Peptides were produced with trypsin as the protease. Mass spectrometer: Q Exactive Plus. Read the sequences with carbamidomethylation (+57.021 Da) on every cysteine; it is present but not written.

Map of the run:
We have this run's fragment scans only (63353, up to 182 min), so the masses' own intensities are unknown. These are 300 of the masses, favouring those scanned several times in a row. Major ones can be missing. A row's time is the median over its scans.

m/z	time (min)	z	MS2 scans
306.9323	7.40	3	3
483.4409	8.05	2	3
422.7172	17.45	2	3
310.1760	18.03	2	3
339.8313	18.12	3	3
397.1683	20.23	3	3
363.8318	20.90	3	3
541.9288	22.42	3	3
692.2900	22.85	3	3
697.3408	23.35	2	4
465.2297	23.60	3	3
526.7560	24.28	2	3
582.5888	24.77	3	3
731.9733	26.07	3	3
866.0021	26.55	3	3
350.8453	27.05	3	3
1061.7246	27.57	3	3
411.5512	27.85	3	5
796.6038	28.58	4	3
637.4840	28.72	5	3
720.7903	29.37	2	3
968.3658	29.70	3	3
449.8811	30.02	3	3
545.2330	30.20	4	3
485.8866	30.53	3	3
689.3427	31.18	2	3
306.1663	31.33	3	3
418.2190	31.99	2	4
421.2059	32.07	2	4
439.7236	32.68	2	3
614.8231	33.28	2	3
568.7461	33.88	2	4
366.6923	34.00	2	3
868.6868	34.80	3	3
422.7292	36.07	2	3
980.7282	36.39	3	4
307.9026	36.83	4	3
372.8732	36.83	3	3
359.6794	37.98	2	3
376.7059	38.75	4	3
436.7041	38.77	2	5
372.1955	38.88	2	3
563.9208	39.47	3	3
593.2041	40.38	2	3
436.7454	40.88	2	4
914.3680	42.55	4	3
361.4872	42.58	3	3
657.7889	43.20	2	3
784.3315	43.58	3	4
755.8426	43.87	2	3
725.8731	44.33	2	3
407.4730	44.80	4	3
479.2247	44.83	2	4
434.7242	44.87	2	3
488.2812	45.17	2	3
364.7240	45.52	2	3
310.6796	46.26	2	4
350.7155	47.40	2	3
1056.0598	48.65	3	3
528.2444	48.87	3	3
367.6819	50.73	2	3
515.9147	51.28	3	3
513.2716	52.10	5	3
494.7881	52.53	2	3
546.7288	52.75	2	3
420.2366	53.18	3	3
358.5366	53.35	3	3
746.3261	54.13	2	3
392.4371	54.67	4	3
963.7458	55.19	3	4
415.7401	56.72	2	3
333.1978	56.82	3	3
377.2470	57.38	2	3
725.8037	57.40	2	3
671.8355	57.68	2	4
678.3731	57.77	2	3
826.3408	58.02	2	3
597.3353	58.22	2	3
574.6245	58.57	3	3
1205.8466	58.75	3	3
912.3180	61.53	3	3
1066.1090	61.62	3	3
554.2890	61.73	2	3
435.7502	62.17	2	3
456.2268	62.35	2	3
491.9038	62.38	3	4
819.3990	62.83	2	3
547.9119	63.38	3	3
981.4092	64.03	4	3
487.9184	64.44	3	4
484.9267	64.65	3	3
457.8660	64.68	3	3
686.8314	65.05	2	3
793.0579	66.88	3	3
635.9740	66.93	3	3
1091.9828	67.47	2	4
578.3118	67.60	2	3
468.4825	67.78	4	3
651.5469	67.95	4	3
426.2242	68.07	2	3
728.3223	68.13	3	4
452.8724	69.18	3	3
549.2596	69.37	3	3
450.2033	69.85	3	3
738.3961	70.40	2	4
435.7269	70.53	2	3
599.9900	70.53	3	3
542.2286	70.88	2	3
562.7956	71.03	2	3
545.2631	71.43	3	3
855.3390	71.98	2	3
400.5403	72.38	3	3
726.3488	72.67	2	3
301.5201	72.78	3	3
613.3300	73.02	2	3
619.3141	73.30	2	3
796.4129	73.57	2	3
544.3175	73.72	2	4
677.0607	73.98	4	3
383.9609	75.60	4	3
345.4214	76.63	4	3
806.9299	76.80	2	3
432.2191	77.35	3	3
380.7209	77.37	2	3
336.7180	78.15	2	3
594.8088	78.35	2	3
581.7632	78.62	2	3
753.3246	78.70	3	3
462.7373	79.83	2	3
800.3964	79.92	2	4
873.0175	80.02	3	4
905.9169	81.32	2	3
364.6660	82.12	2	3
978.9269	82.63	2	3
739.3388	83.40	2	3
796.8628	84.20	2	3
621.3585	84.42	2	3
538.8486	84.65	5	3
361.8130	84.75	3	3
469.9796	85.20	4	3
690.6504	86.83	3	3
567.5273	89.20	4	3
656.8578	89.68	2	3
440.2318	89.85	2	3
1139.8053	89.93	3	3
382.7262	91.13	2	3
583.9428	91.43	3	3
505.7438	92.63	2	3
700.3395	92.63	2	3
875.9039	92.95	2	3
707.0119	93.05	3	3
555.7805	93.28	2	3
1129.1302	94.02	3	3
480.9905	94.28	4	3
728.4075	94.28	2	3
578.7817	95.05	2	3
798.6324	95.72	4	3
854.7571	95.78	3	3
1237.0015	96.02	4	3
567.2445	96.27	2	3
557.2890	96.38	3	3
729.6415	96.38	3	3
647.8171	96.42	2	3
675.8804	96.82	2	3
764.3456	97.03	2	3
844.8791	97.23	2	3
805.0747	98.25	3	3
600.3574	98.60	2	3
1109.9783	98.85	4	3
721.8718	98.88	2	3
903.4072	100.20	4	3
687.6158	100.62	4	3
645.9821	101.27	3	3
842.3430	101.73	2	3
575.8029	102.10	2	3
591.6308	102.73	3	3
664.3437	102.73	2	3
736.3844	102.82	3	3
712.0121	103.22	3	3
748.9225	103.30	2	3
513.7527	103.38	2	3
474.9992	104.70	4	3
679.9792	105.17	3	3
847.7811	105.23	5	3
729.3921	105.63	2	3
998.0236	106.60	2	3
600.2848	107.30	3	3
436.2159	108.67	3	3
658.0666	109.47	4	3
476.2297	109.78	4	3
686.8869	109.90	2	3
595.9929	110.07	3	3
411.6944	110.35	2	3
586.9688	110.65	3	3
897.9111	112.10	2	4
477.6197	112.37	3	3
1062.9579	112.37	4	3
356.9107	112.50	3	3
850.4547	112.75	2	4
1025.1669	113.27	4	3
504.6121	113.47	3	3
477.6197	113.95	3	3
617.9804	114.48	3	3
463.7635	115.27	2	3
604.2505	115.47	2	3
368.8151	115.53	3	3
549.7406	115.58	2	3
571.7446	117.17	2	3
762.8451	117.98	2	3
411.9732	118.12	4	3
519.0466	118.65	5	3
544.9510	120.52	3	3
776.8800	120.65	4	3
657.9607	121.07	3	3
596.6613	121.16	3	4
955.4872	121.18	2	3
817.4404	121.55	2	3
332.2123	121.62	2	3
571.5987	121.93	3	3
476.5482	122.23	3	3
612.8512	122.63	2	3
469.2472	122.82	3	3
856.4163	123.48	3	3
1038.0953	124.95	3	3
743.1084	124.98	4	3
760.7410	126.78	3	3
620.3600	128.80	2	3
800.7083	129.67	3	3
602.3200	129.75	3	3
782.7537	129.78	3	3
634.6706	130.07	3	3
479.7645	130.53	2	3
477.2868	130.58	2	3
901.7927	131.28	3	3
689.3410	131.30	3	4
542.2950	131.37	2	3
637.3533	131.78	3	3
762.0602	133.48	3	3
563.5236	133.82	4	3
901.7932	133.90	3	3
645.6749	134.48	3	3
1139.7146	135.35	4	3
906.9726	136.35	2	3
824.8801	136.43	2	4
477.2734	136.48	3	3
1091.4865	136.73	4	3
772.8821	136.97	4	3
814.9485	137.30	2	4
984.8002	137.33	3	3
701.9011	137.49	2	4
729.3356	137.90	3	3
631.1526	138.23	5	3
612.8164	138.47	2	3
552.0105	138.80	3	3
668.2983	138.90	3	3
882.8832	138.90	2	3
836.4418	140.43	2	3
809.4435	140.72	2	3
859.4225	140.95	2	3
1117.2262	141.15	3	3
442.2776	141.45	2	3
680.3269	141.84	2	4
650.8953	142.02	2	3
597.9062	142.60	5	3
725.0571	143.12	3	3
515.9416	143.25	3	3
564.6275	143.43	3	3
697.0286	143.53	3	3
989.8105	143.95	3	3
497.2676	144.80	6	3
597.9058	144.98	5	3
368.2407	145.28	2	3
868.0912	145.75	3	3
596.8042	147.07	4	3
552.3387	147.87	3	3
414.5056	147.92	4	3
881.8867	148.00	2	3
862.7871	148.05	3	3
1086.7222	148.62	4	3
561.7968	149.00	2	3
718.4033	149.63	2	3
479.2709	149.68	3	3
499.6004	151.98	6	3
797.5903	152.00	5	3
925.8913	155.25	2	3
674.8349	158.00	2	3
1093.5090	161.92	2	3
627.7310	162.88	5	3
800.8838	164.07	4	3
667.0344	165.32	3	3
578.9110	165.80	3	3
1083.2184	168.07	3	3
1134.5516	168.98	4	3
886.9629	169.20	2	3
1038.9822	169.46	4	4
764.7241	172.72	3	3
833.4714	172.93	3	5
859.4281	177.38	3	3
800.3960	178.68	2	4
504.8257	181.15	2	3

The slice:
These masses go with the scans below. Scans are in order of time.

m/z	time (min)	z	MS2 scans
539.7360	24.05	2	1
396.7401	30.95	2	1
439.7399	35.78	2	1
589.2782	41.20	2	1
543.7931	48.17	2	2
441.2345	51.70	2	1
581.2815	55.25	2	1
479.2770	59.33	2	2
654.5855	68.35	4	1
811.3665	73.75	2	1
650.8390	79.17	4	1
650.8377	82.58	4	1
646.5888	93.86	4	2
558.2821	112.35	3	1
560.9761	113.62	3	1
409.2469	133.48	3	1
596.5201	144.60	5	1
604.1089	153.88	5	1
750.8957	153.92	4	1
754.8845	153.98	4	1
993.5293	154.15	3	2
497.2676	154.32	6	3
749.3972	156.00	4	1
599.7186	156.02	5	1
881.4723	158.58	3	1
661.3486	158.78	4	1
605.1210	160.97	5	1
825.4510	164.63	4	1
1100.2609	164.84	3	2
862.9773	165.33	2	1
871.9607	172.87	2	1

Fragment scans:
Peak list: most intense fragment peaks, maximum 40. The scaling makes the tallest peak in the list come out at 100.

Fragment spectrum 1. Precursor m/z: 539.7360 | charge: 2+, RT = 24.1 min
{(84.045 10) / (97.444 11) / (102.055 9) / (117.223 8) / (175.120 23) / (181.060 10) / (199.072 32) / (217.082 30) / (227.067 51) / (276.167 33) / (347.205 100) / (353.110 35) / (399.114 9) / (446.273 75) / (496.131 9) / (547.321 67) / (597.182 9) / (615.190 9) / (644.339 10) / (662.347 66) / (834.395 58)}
Ranked matches:
  EDGDDTVATR, almost certain
Identified fragments: 175.120 [y1], 276.167 [y2], 347.205 [y3], 446.273 [y4], 547.321 [y5], 662.347 [y6], 834.395 [y8], 644.339 [y6-H2O], 227.067 [b2-H2O], 399.114 [b4-H2O], 615.190 [b6-H2O], 102.055 [a1], 217.082 [a2], 84.045 [imm. E-H2O]

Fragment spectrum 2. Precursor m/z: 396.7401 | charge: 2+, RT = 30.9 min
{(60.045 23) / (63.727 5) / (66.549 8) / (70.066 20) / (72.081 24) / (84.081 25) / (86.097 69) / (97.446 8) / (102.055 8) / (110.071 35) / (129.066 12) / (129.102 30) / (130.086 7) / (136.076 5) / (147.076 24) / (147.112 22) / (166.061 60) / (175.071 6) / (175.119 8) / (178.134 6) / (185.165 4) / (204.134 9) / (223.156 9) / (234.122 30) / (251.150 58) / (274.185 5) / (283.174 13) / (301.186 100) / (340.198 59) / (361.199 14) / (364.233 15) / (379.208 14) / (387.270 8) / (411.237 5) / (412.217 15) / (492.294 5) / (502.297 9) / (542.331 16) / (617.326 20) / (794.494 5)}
Ranked matches:
  IHLQPGK, almost certain
Identified fragments: 147.112 [y1], 204.134 [y2], 301.186 [y3], 542.331 [y5], 340.198 [y6++], 251.150 [b2], 364.233 [b3], 492.294 [b4], 129.102 [y1-H2O], 130.086 [y1-NH3], 283.174 [y3-H2O], 411.237 [y4-H2O], 412.217 [y4-NH3], 223.156 [a2], 379.208 [HLQ internal], 70.066 [imm. P], 84.081 [imm. K-NH3], 86.097 [imm. L/I], 110.071 [imm. H]

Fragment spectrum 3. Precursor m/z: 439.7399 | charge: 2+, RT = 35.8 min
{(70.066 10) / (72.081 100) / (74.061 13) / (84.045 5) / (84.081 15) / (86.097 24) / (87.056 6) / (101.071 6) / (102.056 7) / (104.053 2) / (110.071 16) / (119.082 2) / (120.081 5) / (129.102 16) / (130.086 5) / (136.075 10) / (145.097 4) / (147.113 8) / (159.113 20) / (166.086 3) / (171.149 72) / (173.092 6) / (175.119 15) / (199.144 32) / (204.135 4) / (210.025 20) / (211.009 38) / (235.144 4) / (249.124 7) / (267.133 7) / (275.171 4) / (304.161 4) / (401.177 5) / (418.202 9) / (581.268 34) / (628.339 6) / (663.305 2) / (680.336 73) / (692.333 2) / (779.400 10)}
Ranked matches:
  VVVYNER, almost certain
Identified fragments: 175.119 [y1], 304.161 [y2], 418.202 [y3], 581.268 [y4], 680.336 [y5], 779.400 [y6], 199.144 [b2], 401.177 [y3-NH3], 663.305 [y5-NH3], 171.149 [a2], 72.081 [imm. V], 84.045 [imm. E-H2O], 87.056 [imm. N], 102.056 [imm. E], 136.075 [imm. Y]

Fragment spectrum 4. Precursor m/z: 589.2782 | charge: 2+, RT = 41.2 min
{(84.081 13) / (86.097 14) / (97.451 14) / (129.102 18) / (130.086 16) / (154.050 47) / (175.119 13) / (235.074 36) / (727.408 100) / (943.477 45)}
Ranked matches:
  SM(ox)SEPEVINR, highly likely
Identified fragments: 175.119 [y1], 727.408 [y6], 943.477 [y8], 235.074 [b2], 86.097 [imm. L/I]

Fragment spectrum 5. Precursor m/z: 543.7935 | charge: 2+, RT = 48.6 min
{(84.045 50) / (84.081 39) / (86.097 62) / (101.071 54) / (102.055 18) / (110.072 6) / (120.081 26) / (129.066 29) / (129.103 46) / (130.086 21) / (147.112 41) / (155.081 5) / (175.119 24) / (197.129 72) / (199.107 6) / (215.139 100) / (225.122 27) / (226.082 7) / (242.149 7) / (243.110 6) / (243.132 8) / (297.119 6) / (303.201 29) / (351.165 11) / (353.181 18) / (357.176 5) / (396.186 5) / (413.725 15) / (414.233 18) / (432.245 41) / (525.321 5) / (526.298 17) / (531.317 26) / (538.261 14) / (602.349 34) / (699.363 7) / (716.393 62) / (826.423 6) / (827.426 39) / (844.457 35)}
Ranked matches:
  EIQNAVQ(deam)GVK, almost certain
Identified fragments: 147.112 [y1], 303.201 [y3], 432.245 [y4], 531.317 [y5], 602.349 [y6], 716.393 [y7], 844.457 [y8], 243.132 [b2], 129.103 [y1-H2O], 130.086 [y1-NH3], 414.233 [y4-H2O], 699.363 [y7-NH3], 827.426 [y8-NH3], 225.122 [b2-H2O], 353.181 [b3-H2O], 538.261 [b5-H2O], 102.055 [a1], 215.139 [a2], 242.149 [IQ internal], 243.110 [QN internal], 357.176 [AVQ(deam)G internal], 84.045 [imm. E-H2O], 84.081 [imm. K-NH3], 86.097 [imm. L/I], 101.071 [imm. Q]

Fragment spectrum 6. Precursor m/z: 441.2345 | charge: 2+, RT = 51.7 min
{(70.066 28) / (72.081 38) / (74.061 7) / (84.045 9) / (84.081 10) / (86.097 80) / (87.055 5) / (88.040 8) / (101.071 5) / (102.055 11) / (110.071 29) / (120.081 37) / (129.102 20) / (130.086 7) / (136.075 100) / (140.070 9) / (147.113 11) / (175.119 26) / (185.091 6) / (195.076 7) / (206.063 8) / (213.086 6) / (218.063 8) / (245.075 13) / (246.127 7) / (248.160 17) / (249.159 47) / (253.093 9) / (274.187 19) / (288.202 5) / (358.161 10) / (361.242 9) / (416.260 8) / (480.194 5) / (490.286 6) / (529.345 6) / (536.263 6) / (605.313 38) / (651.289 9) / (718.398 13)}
Ranked matches:
  YIDELTK, almost certain
Identified fragments: 147.113 [y1], 248.160 [y2], 361.242 [y3], 490.286 [y4], 605.313 [y5], 718.398 [y6], 129.102 [y1-H2O], 130.086 [y1-NH3], 249.159 [a2], 245.075 [DE internal], 358.161 [IDE internal], 74.061 [imm. T], 84.045 [imm. E-H2O], 84.081 [imm. K-NH3], 86.097 [imm. L/I], 88.040 [imm. D], 102.055 [imm. E], 136.075 [imm. Y]

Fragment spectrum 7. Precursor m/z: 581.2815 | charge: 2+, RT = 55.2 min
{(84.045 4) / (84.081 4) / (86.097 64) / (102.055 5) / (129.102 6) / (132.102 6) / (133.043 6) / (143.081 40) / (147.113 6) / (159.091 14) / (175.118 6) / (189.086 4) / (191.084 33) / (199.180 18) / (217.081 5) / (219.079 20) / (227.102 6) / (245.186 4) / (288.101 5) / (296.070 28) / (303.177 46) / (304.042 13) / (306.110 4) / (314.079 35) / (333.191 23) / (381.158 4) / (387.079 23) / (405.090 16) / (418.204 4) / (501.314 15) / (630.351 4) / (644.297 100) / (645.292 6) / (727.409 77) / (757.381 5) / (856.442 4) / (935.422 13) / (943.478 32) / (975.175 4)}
Against scan 4, this peptide measures about 15.99 Da lighter. Shared peaks include that scan's y1, y6 and y8. Moved by the same mass: scan 4's b2 to 219.079.
Ranked matches:
  SMSEPEVINR, almost certain
Identified fragments: 175.118 [y1], 501.314 [y4], 630.351 [y5], 727.409 [y6], 856.442 [y7], 943.478 [y8], 219.079 [b2], 306.110 [b3], 288.101 [b3-H2O], 191.084 [a2], 84.045 [imm. E-H2O], 86.097 [imm. L/I], 102.055 [imm. E]

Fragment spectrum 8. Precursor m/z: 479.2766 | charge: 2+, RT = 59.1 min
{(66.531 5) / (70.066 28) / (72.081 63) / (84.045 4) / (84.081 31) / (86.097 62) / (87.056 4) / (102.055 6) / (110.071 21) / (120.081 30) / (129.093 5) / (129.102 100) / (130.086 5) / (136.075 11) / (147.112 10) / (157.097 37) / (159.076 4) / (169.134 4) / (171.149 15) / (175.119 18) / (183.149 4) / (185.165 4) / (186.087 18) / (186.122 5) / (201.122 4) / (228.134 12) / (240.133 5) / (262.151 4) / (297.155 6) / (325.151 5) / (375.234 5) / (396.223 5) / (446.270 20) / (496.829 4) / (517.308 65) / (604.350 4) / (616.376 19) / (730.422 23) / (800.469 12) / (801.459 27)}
Ranked matches:
  GVANVAALSR, almost certain
Identified fragments: 175.119 [y1], 262.151 [y2], 375.234 [y3], 446.270 [y4], 517.308 [y5], 616.376 [y6], 730.422 [y7], 801.459 [y8], 157.097 [b2], 228.134 [b3], 325.151 [b4-NH3], 129.102 [a2], 186.087 [AN internal], 201.122 [LS internal], 72.081 [imm. V], 86.097 [imm. L/I], 87.056 [imm. N]

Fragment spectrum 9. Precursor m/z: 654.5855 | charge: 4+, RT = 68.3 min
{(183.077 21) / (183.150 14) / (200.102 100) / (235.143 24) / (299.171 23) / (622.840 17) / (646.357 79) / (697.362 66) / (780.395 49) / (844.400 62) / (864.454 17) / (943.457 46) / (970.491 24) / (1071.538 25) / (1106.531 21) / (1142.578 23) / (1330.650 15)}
Ranked matches:
  KVIM(ox)SAPPKDDTPIYVM(ox)GINHEK, about even
Identified fragments: 697.362 [y6], 844.400 [y7], 943.457 [y8], 1106.531 [y9], 646.357 [b6], 780.395 [y7-CH4SO]
Another precursor seems to contribute: AQVLGYTSATTTDQHGLAK (3+, m/z 654.67): 200.102 [b2], 299.171 [b3], 970.491 [y9], 1071.538 [y10], 1142.578 [y11], 1330.650 [y13]

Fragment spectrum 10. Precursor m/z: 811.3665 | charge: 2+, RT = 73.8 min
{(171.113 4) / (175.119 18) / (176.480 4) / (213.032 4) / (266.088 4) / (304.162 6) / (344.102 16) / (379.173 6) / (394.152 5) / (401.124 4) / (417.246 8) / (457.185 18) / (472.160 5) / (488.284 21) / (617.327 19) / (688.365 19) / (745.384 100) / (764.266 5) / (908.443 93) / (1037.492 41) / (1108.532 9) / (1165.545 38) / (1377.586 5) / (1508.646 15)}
Ranked matches: no peptide assigned

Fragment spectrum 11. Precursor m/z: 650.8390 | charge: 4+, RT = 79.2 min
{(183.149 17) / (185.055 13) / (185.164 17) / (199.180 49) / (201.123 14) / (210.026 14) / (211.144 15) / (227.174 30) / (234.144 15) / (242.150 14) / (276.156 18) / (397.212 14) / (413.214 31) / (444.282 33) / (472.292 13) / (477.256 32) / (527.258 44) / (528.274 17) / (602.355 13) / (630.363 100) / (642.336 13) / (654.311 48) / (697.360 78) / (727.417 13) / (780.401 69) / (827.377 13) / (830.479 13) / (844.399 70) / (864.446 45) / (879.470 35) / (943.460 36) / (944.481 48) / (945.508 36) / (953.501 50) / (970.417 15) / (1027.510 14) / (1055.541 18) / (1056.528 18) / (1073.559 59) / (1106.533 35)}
Ranked matches:
  KVIMSAPPKDDTPIYVM(ox)GINHEK with an M+1 precursor, almost certain
Identified fragments: 276.156 [y2], 413.214 [y3], 527.258 [y4], 697.360 [y6], 844.399 [y7], 943.460 [y8], 1106.533 [y9], 472.292 [b4], 630.363 [b6], 727.417 [b7], 642.336 [b12++], 780.401 [y7-CH4SO], 827.377 [y7-NH3], 879.470 [y8-CH4SO], 211.144 [b2-NH3], 654.311 [PPKDDT internal]

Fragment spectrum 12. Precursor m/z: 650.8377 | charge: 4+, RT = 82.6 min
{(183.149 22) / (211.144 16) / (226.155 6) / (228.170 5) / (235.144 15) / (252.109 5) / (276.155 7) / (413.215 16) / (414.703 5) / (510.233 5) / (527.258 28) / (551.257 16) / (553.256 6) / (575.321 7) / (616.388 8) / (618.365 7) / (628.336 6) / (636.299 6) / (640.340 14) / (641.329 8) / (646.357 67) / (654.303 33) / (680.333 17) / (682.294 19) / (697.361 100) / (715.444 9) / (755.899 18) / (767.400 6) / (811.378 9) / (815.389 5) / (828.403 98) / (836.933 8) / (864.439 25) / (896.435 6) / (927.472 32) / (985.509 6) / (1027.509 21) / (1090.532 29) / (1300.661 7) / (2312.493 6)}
Ranked matches:
  KVIM(ox)SAPPKDDTPIYVMGINHEK with an M+1 precursor, almost certain
Identified fragments: 276.155 [y2], 413.215 [y3], 527.258 [y4], 640.340 [y5], 697.361 [y6], 828.403 [y7], 414.703 [y7++], 927.472 [y8], 1090.532 [y9], 1300.661 [y11], 228.170 [b2], 575.321 [b5], 646.357 [b6], 836.933 [b15++], 510.233 [y4-NH3], 680.333 [y6-NH3], 811.378 [y7-NH3], 211.144 [b2-NH3], 641.329 [b12-H2O++], 618.365 [a6], 226.155 [PK internal], 252.109 [NH internal], 654.303 [PPKDDT internal]

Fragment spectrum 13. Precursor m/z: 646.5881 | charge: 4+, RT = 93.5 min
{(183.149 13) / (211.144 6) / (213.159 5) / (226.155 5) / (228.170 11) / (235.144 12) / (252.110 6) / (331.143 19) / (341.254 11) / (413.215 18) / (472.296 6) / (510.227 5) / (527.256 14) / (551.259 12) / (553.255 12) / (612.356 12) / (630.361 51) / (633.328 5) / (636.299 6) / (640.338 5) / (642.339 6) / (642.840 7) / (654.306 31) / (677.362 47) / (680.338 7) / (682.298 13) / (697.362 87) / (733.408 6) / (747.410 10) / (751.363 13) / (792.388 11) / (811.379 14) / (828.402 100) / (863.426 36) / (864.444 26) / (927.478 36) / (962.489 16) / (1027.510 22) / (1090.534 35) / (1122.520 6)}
Ranked matches:
  KVIMSAPPKDDTPIYVMGINHEK, almost certain
Identified fragments: 413.215 [y3], 527.256 [y4], 640.338 [y5], 697.362 [y6], 828.402 [y7], 927.478 [y8], 1090.534 [y9], 228.170 [b2], 341.254 [b3], 472.296 [b4], 630.361 [b6], 642.339 [b12++], 747.410 [b14++], 510.227 [y4-NH3], 680.338 [y6-NH3], 811.379 [y7-NH3], 211.144 [b2-NH3], 612.356 [b6-H2O], 633.328 [b12-H2O++], 213.159 [VI internal], 226.155 [PK internal], 252.110 [NH internal], 654.306 [PPKDDT internal], 642.840 [b12++ M+1]

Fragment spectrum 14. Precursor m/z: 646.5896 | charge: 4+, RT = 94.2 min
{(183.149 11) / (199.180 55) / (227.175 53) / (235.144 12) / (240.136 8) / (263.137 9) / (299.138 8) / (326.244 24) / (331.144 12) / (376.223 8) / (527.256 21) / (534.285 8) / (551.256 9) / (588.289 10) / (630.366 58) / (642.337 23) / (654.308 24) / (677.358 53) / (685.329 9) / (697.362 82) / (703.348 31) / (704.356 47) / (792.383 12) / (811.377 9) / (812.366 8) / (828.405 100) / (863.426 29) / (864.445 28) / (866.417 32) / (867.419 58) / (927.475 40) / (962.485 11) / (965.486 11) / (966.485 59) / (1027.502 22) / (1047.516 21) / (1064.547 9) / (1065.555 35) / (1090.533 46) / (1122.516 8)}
The same precursor as scan 13. Shared peaks include scan 13's b6, b12++, y4, y6, y7, y8 and y9.
Ranked matches:
  KVIMSAPPKDDTPIYVMGINHEK, highly likely
Identified fragments: 527.256 [y4], 697.362 [y6], 828.405 [y7], 927.475 [y8], 1090.533 [y9], 630.366 [b6], 642.337 [b12++], 811.377 [y7-NH3], 1047.516 [y19-H2O++], 376.223 [IYV internal], 654.308 [PPKDDT internal]

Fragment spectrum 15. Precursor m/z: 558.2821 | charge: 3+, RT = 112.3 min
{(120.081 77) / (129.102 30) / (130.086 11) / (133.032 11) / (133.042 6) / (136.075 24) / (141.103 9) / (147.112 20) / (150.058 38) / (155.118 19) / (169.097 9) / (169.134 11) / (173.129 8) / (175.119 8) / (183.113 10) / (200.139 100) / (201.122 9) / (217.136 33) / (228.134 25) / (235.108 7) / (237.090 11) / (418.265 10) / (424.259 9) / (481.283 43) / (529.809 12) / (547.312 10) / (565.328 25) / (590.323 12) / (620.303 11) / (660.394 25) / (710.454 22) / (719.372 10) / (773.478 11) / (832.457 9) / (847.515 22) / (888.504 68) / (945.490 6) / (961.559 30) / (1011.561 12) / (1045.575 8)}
Ranked matches:
  VRVELLHNPAFCSM, almost certain
Identified fragments: 150.058 [y1], 237.090 [y2], 710.454 [b6], 847.515 [b7], 424.259 [b7++], 961.559 [b8], 481.283 [b8++], 529.809 [b9++], 565.328 [b10++], 120.081 [b2-NH3++], 133.042 [imm. C(cam)]

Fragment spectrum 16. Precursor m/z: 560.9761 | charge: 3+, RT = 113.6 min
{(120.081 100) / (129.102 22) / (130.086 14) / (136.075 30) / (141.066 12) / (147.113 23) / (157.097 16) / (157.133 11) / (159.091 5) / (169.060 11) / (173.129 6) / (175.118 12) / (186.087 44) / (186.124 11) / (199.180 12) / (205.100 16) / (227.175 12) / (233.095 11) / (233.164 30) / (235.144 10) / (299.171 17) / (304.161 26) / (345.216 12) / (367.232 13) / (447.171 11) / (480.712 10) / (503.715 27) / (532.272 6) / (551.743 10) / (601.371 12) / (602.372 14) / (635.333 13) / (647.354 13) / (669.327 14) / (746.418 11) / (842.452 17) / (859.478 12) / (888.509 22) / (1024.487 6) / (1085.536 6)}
Ranked matches:
  ANLIAIDSHVLCGAVK, highly likely
Identified fragments: 147.113 [y1], 647.354 [y6], 746.418 [y7], 1085.536 [y10], 635.333 [y12++], 186.087 [b2], 299.171 [b3], 129.102 [y1-H2O], 130.086 [y1-NH3], 169.060 [b2-NH3]

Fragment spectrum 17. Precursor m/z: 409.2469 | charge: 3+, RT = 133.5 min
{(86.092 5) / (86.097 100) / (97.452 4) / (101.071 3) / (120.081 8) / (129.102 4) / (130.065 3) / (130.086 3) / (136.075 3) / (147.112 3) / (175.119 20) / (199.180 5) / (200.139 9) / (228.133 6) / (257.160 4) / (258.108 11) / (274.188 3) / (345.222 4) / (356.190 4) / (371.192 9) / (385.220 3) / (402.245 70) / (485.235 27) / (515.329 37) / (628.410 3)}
Ranked matches:
  NLQEILIGAVR, almost certain
Identified fragments: 175.119 [y1], 274.188 [y2], 345.222 [y3], 402.245 [y4], 515.329 [y5], 628.410 [y6], 228.133 [b2], 356.190 [b3], 485.235 [b4], 257.160 [y2-NH3], 385.220 [y4-NH3], 200.139 [a2], 258.108 [QE internal], 371.192 [LQE internal], 86.097 [imm. L/I], 101.071 [imm. Q]

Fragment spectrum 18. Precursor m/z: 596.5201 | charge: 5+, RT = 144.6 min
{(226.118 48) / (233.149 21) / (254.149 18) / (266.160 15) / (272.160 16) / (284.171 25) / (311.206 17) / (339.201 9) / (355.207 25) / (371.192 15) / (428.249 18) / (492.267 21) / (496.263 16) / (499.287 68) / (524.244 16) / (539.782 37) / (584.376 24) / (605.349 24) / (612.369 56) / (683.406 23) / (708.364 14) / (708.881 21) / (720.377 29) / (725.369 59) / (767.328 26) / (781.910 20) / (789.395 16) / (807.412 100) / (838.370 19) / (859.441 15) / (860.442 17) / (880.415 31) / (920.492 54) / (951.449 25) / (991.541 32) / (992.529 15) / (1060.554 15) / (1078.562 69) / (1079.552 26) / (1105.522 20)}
Ranked matches:
  KIADALASAAGHLDDLPGALSALSDLHAHK, almost certain
Identified fragments: 284.171 [y2], 355.207 [y3], 492.267 [y4], 605.349 [y5], 720.377 [y6], 807.412 [y7], 920.492 [y8], 496.263 [y9++], 1078.562 [y10], 539.782 [y10++], 708.881 [y14++], 428.249 [b4], 499.287 [b5], 612.369 [b6], 683.406 [b7], 725.369 [b15++], 781.910 [b16++], 266.160 [y2-H2O], 789.395 [y7-H2O], 1060.554 [y10-H2O], 584.376 [a6], 226.118 [PGA internal], 254.149 [LAS-H2O internal], 272.160 [LAS internal], 339.201 [LPGA internal], 371.192 [IADA internal]

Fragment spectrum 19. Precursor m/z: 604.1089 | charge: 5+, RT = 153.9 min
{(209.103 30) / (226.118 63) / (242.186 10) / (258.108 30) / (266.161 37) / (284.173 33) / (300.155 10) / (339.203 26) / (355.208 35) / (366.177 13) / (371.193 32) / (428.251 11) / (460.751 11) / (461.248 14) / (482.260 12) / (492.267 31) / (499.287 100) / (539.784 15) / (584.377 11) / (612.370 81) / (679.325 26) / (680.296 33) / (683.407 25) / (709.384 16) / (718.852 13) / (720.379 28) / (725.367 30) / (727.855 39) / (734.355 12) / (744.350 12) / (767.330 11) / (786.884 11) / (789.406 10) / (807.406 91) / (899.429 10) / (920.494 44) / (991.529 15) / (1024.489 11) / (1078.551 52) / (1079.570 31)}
Ranked matches: none found

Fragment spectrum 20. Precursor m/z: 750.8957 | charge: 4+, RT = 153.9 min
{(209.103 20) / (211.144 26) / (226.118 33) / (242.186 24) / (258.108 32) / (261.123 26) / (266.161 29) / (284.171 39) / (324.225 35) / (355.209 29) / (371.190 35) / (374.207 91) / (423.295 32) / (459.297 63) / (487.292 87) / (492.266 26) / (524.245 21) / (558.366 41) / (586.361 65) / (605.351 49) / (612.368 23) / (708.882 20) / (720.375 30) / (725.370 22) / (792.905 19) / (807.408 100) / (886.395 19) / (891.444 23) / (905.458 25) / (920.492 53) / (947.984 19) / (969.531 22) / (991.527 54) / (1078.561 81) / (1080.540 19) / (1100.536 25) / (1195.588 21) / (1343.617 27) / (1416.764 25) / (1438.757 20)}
Relative to scan 18, this peptide measures about 21.99 Da heavier. Recurring here: scan 18's y3, y4, y5, y6, y7, y8, y10 and y14++. Moved by the same mass, divided by the ion's charge: scan 18's b16++ to 792.905.
Ranked matches:
  KIADALASAAGHLDDLPGALSALSDLHAHK + a sodium ion in place of a proton (+21.982 Da) (site open), highly likely
Identified fragments: 284.171 [y2], 355.209 [y3], 492.266 [y4], 605.351 [y5], 720.375 [y6], 807.408 [y7], 920.492 [y8], 991.527 [y9], 1078.561 [y10], 1416.764 [y14], 708.882 [y14++], 891.444 [y17++], 947.984 [y18++], 1080.540 [y21++], 242.186 [b2], 612.368 [b6], 969.531 [b11], 792.905 [b16++], 905.458 [b19++], 266.161 [y2-H2O], 209.103 [HA internal], 211.144 [LP internal], 226.118 [PGA internal], 258.108 [ADA internal], 371.190 [IADA internal]

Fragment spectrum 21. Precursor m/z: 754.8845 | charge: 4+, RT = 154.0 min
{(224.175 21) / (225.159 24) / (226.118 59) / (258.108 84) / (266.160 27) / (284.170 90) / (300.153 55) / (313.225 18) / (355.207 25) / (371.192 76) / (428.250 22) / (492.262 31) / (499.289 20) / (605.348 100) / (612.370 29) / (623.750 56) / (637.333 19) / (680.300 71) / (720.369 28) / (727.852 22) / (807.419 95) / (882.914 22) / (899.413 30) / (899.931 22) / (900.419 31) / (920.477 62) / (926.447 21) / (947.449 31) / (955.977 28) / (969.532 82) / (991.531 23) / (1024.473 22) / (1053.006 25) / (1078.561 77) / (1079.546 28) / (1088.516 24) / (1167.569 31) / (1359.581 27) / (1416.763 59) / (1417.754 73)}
Against scan 18, this peptide measures about 37.94 Da heavier. Recurring here: scan 18's y2, y3, y4, y5, y6, y7, y8 and y10.
Ranked matches:
  KIADALASAAGHLDDLPGALSALSDLHAHK, carrying a calcium ion in place of two protons (+37.947 Da) at an undetermined site, highly likely
Identified fragments: 284.170 [y2], 355.207 [y3], 492.262 [y4], 605.348 [y5], 720.369 [y6], 807.419 [y7], 920.477 [y8], 991.531 [y9], 1078.561 [y10], 1416.763 [y14], 899.413 [y17++], 955.977 [y18++], 1053.006 [y20++], 1088.516 [y21++], 1167.569 [y23++], 313.225 [b3], 428.250 [b4], 499.289 [b5], 612.370 [b6], 969.532 [b11], 266.160 [y2-H2O], 947.449 [y18-NH3++], 224.175 [b2-H2O], 225.159 [b2-NH3], 226.118 [PGA internal], 258.108 [ADA internal], 300.153 [IAD internal], 371.192 [IADA internal], 1417.754 [y14 M+1]

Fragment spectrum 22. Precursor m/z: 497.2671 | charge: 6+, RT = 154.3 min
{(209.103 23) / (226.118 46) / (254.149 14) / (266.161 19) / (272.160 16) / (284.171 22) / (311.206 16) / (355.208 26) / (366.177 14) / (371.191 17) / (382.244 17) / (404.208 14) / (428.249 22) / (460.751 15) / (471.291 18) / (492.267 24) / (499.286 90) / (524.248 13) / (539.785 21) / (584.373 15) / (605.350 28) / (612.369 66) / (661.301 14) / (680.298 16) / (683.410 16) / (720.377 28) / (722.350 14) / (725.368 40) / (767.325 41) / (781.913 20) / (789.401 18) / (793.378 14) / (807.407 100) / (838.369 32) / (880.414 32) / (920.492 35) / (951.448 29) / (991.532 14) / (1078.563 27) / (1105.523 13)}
Same neutral mass as scan 18, at another charge, but 10 min later. Shared peaks include that scan's y3, y4, y5, y6, y7, y8, y10 and y10++.
Ranked matches:
  KIADALASAAGHLDDLPGALSALSDLHAHK, almost certain
Identified fragments: 284.171 [y2], 355.208 [y3], 492.267 [y4], 605.350 [y5], 720.377 [y6], 807.407 [y7], 404.208 [y7++], 920.492 [y8], 460.751 [y8++], 991.532 [y9], 1078.563 [y10], 539.785 [y10++], 428.249 [b4], 499.286 [b5], 612.369 [b6], 683.410 [b7], 725.368 [b15++], 781.913 [b16++], 266.161 [y2-H2O], 789.401 [y7-H2O], 471.291 [a5], 584.373 [a6], 209.103 [HA internal], 226.118 [PGA internal], 254.149 [LAS-H2O internal], 272.160 [LAS internal], 366.177 [HLD internal], 371.191 [IADA internal]

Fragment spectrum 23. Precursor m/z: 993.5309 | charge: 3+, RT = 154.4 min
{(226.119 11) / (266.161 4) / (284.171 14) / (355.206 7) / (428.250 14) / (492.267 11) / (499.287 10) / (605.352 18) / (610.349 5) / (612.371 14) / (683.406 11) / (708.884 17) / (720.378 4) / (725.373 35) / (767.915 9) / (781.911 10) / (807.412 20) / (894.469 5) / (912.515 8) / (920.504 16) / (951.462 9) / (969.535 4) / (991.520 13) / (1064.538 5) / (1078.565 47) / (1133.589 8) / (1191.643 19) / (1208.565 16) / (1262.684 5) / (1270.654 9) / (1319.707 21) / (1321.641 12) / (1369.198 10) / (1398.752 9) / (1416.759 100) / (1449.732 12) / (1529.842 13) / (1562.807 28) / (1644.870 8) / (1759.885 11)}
The same neutral mass as scan 18, at another charge, but 10 min later. The peaks in common include that scan's y2, y3, y4, y5, y6, y7, y10 and y14++.
Ranked matches:
  KIADALASAAGHLDDLPGALSALSDLHAHK, almost certain
Identified fragments: 284.171 [y2], 355.206 [y3], 492.267 [y4], 605.352 [y5], 720.378 [y6], 807.412 [y7], 1078.565 [y10], 1191.643 [y11], 1262.684 [y12], 1319.707 [y13], 1416.759 [y14], 708.884 [y14++], 1529.842 [y15], 1644.870 [y16], 1759.885 [y17], 1369.198 [y28++], 428.250 [b4], 499.287 [b5], 612.371 [b6], 683.406 [b7], 912.515 [b10], 969.535 [b11], 610.349 [b13++], 1449.732 [b15], 725.373 [b15++], 1562.807 [b16], 781.911 [b16++], 894.469 [b19++], 266.161 [y2-H2O], 1398.752 [y14-H2O], 226.119 [PGA internal]

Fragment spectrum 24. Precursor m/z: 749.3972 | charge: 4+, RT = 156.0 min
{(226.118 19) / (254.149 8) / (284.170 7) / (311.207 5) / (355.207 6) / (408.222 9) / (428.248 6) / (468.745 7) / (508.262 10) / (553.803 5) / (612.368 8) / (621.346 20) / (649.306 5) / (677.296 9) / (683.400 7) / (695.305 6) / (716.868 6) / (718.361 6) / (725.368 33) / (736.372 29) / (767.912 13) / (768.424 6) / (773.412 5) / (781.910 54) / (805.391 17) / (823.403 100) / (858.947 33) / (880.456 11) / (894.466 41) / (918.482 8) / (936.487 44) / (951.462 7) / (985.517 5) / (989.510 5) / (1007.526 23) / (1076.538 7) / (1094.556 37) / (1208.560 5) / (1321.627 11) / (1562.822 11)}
Relative to scan 23, the neutral mass is about 15.99 Da heavier. Recurring here: scan 23's b6, b7, b15++, b16, b16++, b19++, y2 and y3. Shifted by that mass: scan 23's y4 to 508.262, y5 to 621.346, y6 to 736.372, y7 to 823.403, y10 to 1094.556.
Ranked matches:
  KIADALASAAGHLDDLPGALSALSDLH(ox)AHK, highly likely
Identified fragments: 284.170 [y2], 355.207 [y3], 508.262 [y4], 621.346 [y5], 736.372 [y6], 823.403 [y7], 936.487 [y8], 468.745 [y8++], 1007.526 [y9], 1094.556 [y10], 773.412 [y15++], 428.248 [b4], 612.368 [b6], 683.400 [b7], 553.803 [b12++], 725.368 [b15++], 1562.822 [b16], 781.910 [b16++], 858.947 [b18++], 894.466 [b19++], 718.361 [y6-H2O], 805.391 [y7-H2O], 989.510 [y9-H2O], 1076.538 [y10-H2O], 985.517 [b21-H2O++], 226.118 [PGA internal]

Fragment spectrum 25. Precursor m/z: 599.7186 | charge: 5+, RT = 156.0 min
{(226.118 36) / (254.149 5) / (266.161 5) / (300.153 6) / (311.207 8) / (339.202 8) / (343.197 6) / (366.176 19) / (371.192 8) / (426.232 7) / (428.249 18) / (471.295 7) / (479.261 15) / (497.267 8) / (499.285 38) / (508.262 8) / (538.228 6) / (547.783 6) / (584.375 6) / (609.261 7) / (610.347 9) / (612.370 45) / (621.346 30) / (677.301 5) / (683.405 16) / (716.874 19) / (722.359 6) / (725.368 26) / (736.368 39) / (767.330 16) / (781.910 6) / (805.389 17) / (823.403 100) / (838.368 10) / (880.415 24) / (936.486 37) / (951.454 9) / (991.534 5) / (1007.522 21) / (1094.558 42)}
Ranked matches:
  KIADALASAAGHLDDLPGALSALSDLH(ox)AHK, less likely
  KIADALASAAGHLDDLPGALSALSDLHAH(ox)K, less likely
Identified fragments (best match): 508.262 [y4], 621.346 [y5], 736.368 [y6], 823.403 [y7], 936.486 [y8], 1007.522 [y9], 1094.558 [y10], 547.783 [y10++], 716.874 [y14++], 428.249 [b4], 499.285 [b5], 612.370 [b6], 683.405 [b7], 610.347 [b13++], 725.368 [b15++], 781.910 [b16++], 266.161 [y2-H2O], 805.389 [y7-H2O], 584.375 [a6], 226.118 [PGA internal], 300.153 [IAD internal], 339.202 [LPGA internal], 343.197 [ALAS internal], 366.176 [HLD internal], 371.192 [IADA internal], 426.232 [PGALS internal], 497.267 [PGALSA internal]

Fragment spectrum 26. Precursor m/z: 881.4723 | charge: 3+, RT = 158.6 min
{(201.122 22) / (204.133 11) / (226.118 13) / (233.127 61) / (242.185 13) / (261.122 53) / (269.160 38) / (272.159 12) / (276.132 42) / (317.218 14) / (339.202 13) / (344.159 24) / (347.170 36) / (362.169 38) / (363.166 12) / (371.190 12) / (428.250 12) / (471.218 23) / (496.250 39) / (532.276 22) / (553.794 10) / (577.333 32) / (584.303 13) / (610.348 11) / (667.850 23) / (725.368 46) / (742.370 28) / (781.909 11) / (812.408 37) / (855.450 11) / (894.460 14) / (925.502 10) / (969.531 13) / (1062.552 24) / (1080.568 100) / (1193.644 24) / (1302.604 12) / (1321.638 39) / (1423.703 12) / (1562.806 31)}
Compared with scan 22, the neutral mass is about 336.16 Da lighter. Shared peaks include that scan's b4, b15++ and b16++.
Ranked matches:
  KIADALASAAGHLDDLPGALSALSDLH, highly likely
Identified fragments: 269.160 [y2], 471.218 [y4], 584.303 [y5], 742.370 [y7], 855.450 [y8], 1080.568 [y11], 1193.644 [y12], 1423.703 [y14], 242.185 [b2], 428.250 [b4], 969.531 [b11], 553.794 [b12++], 610.348 [b13++], 667.850 [b14++], 725.368 [b15++], 1562.806 [b16], 781.909 [b16++], 894.460 [b19++], 1062.552 [y11-H2O], 201.122 [LS internal], 226.118 [PGA internal], 272.159 [LAS internal], 339.202 [LPGA internal], 371.190 [IADA internal]

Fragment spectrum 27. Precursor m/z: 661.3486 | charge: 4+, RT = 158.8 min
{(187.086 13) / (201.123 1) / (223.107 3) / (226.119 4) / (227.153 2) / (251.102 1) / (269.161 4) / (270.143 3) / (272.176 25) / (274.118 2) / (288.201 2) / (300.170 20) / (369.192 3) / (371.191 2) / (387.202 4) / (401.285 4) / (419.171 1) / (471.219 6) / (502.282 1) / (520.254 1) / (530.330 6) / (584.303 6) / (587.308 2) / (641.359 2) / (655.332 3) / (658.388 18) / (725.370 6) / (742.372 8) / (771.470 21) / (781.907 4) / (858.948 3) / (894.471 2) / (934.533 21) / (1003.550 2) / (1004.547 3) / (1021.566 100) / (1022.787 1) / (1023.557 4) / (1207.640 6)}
The same neutral mass as scan 26, in a different charge state and at about the same time. Recurring here: scan 26's b15++, b16++, b19++, y2, y4, y5 and y7.
Ranked matches:
  KIADALASAAGHLDDLPGALSALSDLH, highly likely
Identified fragments: 269.161 [y2], 471.219 [y4], 584.303 [y5], 742.372 [y7], 725.370 [b15++], 781.907 [b16++], 858.948 [b18++], 894.471 [b19++]

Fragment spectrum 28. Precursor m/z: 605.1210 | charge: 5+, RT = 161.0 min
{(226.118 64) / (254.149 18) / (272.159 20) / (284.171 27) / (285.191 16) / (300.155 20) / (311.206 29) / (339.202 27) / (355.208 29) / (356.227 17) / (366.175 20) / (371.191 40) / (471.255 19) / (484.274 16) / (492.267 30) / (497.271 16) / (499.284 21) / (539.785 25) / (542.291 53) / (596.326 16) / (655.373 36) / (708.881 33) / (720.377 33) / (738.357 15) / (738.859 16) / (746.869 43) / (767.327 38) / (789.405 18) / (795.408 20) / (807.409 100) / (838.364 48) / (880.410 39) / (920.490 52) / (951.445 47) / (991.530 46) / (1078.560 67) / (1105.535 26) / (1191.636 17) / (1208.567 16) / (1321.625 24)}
Against scan 23, this peptide measures about 43.00 Da heavier. Recurring here: that scan's y2, y3, y4, y6, y7, y10, y11 and y14++. Moved by the same mass, divided by the ion's charge: that scan's b4 to 471.255, b5 to 542.291, b6 to 655.373, b15++ to 746.869.
Ranked matches:
  (carb)-KIADALASAAGHLDDLPGALSALSDLHAHK, highly likely
Identified fragments: 284.171 [y2], 355.208 [y3], 492.267 [y4], 720.377 [y6], 807.409 [y7], 920.490 [y8], 991.530 [y9], 1078.560 [y10], 539.785 [y10++], 1191.636 [y11], 596.326 [y11++], 708.881 [y14++], 285.191 [b2], 356.227 [b3], 471.255 [b4], 542.291 [b5], 655.373 [b6], 746.869 [b15++], 789.405 [y7-H2O], 339.202 [b3-NH3], 738.357 [b15-NH3++], 226.118 [PGA internal], 254.149 [LAS-H2O internal], 272.159 [LAS internal], 300.155 [IAD internal], 366.175 [HLD internal], 371.191 [IADA internal], 497.271 [PGALSA internal], 738.859 [b15-NH3++ M+1]

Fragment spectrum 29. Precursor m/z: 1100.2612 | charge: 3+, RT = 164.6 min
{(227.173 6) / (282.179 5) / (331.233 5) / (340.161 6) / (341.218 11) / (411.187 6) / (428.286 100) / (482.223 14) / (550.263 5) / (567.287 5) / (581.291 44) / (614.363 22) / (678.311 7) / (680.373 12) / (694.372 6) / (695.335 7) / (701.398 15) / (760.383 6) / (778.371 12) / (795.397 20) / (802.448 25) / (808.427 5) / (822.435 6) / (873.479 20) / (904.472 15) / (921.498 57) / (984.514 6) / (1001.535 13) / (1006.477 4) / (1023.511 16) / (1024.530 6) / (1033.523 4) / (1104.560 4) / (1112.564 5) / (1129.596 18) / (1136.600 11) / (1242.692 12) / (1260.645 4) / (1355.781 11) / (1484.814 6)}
Ranked matches:
  ILNPPSEAVPQNLNLDVELLQQATSWPLAK, almost certain
Identified fragments: 331.233 [y3], 428.286 [y4], 614.363 [y5], 701.398 [y6], 802.448 [y7], 873.479 [y8], 1001.535 [y9], 1129.596 [y10], 1242.692 [y11], 1355.781 [y12], 1484.814 [y13], 227.173 [b2], 341.218 [b3], 822.435 [b8], 921.498 [b9], 1260.645 [b12], 984.514 [y9-NH3], 1112.564 [y10-NH3], 904.472 [b9-NH3], 282.179 [PLA internal], 340.161 [PQN internal], 411.187 [PPSE internal], 482.223 [PPSEA internal], 567.287 [PQNLN internal], 581.291 [PPSEAV internal], 680.373 [PQNLNL internal]

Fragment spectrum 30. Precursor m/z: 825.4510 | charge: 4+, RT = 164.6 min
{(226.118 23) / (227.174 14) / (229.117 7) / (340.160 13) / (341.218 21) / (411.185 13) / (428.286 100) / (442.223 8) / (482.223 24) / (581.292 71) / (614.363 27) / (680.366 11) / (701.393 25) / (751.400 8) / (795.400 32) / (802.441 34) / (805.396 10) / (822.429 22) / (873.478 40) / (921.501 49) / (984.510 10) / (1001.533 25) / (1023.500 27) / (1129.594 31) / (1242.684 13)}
Same neutral mass as scan 29, at another charge and at about the same time. Shared peaks include scan 29's y4, y5, y6, y7, y8, y9, y10 and y11.
Ranked matches:
  ILNPPSEAVPQNLNLDVELLQQATSWPLAK, highly likely
Identified fragments: 428.286 [y4], 614.363 [y5], 701.393 [y6], 802.441 [y7], 873.478 [y8], 1001.533 [y9], 1129.594 [y10], 1242.684 [y11], 227.174 [b2], 341.218 [b3], 751.400 [b7], 822.429 [b8], 921.501 [b9], 984.510 [y9-NH3], 805.396 [b8-NH3], 226.118 [PQ internal], 229.117 [LD internal], 340.160 [PQN internal], 411.185 [PPSE internal], 482.223 [PPSEA internal], 581.292 [PPSEAV internal], 680.366 [PQNLNL internal]

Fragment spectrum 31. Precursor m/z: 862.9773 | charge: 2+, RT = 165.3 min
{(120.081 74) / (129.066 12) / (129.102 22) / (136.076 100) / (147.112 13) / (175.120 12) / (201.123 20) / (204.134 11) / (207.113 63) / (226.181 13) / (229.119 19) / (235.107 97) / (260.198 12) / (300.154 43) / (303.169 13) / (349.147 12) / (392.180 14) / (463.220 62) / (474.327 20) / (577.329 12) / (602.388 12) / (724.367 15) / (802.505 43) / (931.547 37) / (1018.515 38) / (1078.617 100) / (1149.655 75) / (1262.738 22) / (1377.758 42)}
Ranked matches:
  YAIDLAFESLQTILK, almost certain
Identified fragments: 147.112 [y1], 260.198 [y2], 474.327 [y4], 602.388 [y5], 802.505 [y7], 931.547 [y8], 1078.617 [y9], 1149.655 [y10], 1262.738 [y11], 1377.758 [y12], 235.107 [b2], 463.220 [b4], 129.102 [y1-H2O], 207.113 [a2], 201.123 [SL internal], 229.119 [ID internal], 300.154 [AID internal], 120.081 [imm. F], 136.076 [imm. Y]

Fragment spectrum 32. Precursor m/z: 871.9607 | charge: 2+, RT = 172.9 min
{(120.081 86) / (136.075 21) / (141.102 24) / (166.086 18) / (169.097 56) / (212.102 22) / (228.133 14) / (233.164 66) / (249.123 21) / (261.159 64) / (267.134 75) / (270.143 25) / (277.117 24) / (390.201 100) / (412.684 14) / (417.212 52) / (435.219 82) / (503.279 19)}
Ranked matches:
  IFELFQVGFLNPATF, highly likely
Identified fragments: 166.086 [y1], 267.134 [y2], 435.219 [y4], 261.159 [b2], 390.201 [b3], 503.279 [b4], 249.123 [y2-H2O], 417.212 [y4-H2O], 233.164 [a2], 141.102 [PA-CO internal], 169.097 [PA internal], 212.102 [NP internal], 228.133 [QV internal], 270.143 [PAT internal], 277.117 [FE internal], 120.081 [imm. F]

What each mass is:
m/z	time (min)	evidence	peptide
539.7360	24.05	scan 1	EDGDDTVATR
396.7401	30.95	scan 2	IHLQPGK
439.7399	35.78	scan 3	VVVYNER
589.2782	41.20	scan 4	SM(ox)SEPEVINR
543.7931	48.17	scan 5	EIQNAVQ(deam)GVK
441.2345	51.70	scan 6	YIDELTK
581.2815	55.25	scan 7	SMSEPEVINR
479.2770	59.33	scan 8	GVANVAALSR
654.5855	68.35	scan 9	KVIM(ox)SAPPKDDTPIYVM(ox)GINHEK (uncertain)
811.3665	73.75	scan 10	unlabelled
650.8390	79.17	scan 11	KVIMSAPPKDDTPIYVM(ox)GINHEK with an M+1 precursor
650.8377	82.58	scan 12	KVIM(ox)SAPPKDDTPIYVMGINHEK with an M+1 precursor
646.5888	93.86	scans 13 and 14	KVIMSAPPKDDTPIYVMGINHEK
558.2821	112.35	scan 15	VRVELLHNPAFCSM
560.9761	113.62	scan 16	ANLIAIDSHVLCGAVK
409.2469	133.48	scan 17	NLQEILIGAVR
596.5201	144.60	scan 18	KIADALASAAGHLDDLPGALSALSDLHAHK
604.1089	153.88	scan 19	unlabelled
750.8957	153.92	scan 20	KIADALASAAGHLDDLPGALSALSDLHAHK plus a sodium ion in place of a proton (+21.982 Da), site not determined
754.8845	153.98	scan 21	KIADALASAAGHLDDLPGALSALSDLHAHK and a calcium ion in place of two protons (+37.947 Da), position not fixed by the fragments
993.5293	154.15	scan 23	KIADALASAAGHLDDLPGALSALSDLHAHK
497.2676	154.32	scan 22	KIADALASAAGHLDDLPGALSALSDLHAHK
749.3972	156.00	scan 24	KIADALASAAGHLDDLPGALSALSDLH(ox)AHK
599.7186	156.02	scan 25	KIADALASAAGHLDDLPGALSALSDLH(ox)AHK (only a guess)
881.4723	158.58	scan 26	KIADALASAAGHLDDLPGALSALSDLH
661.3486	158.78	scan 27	KIADALASAAGHLDDLPGALSALSDLH
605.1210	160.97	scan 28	(carb)-KIADALASAAGHLDDLPGALSALSDLHAHK
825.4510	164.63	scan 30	ILNPPSEAVPQNLNLDVELLQQATSWPLAK
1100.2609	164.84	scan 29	ILNPPSEAVPQNLNLDVELLQQATSWPLAK
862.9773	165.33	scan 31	YAIDLAFESLQTILK
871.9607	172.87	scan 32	IFELFQVGFLNPATF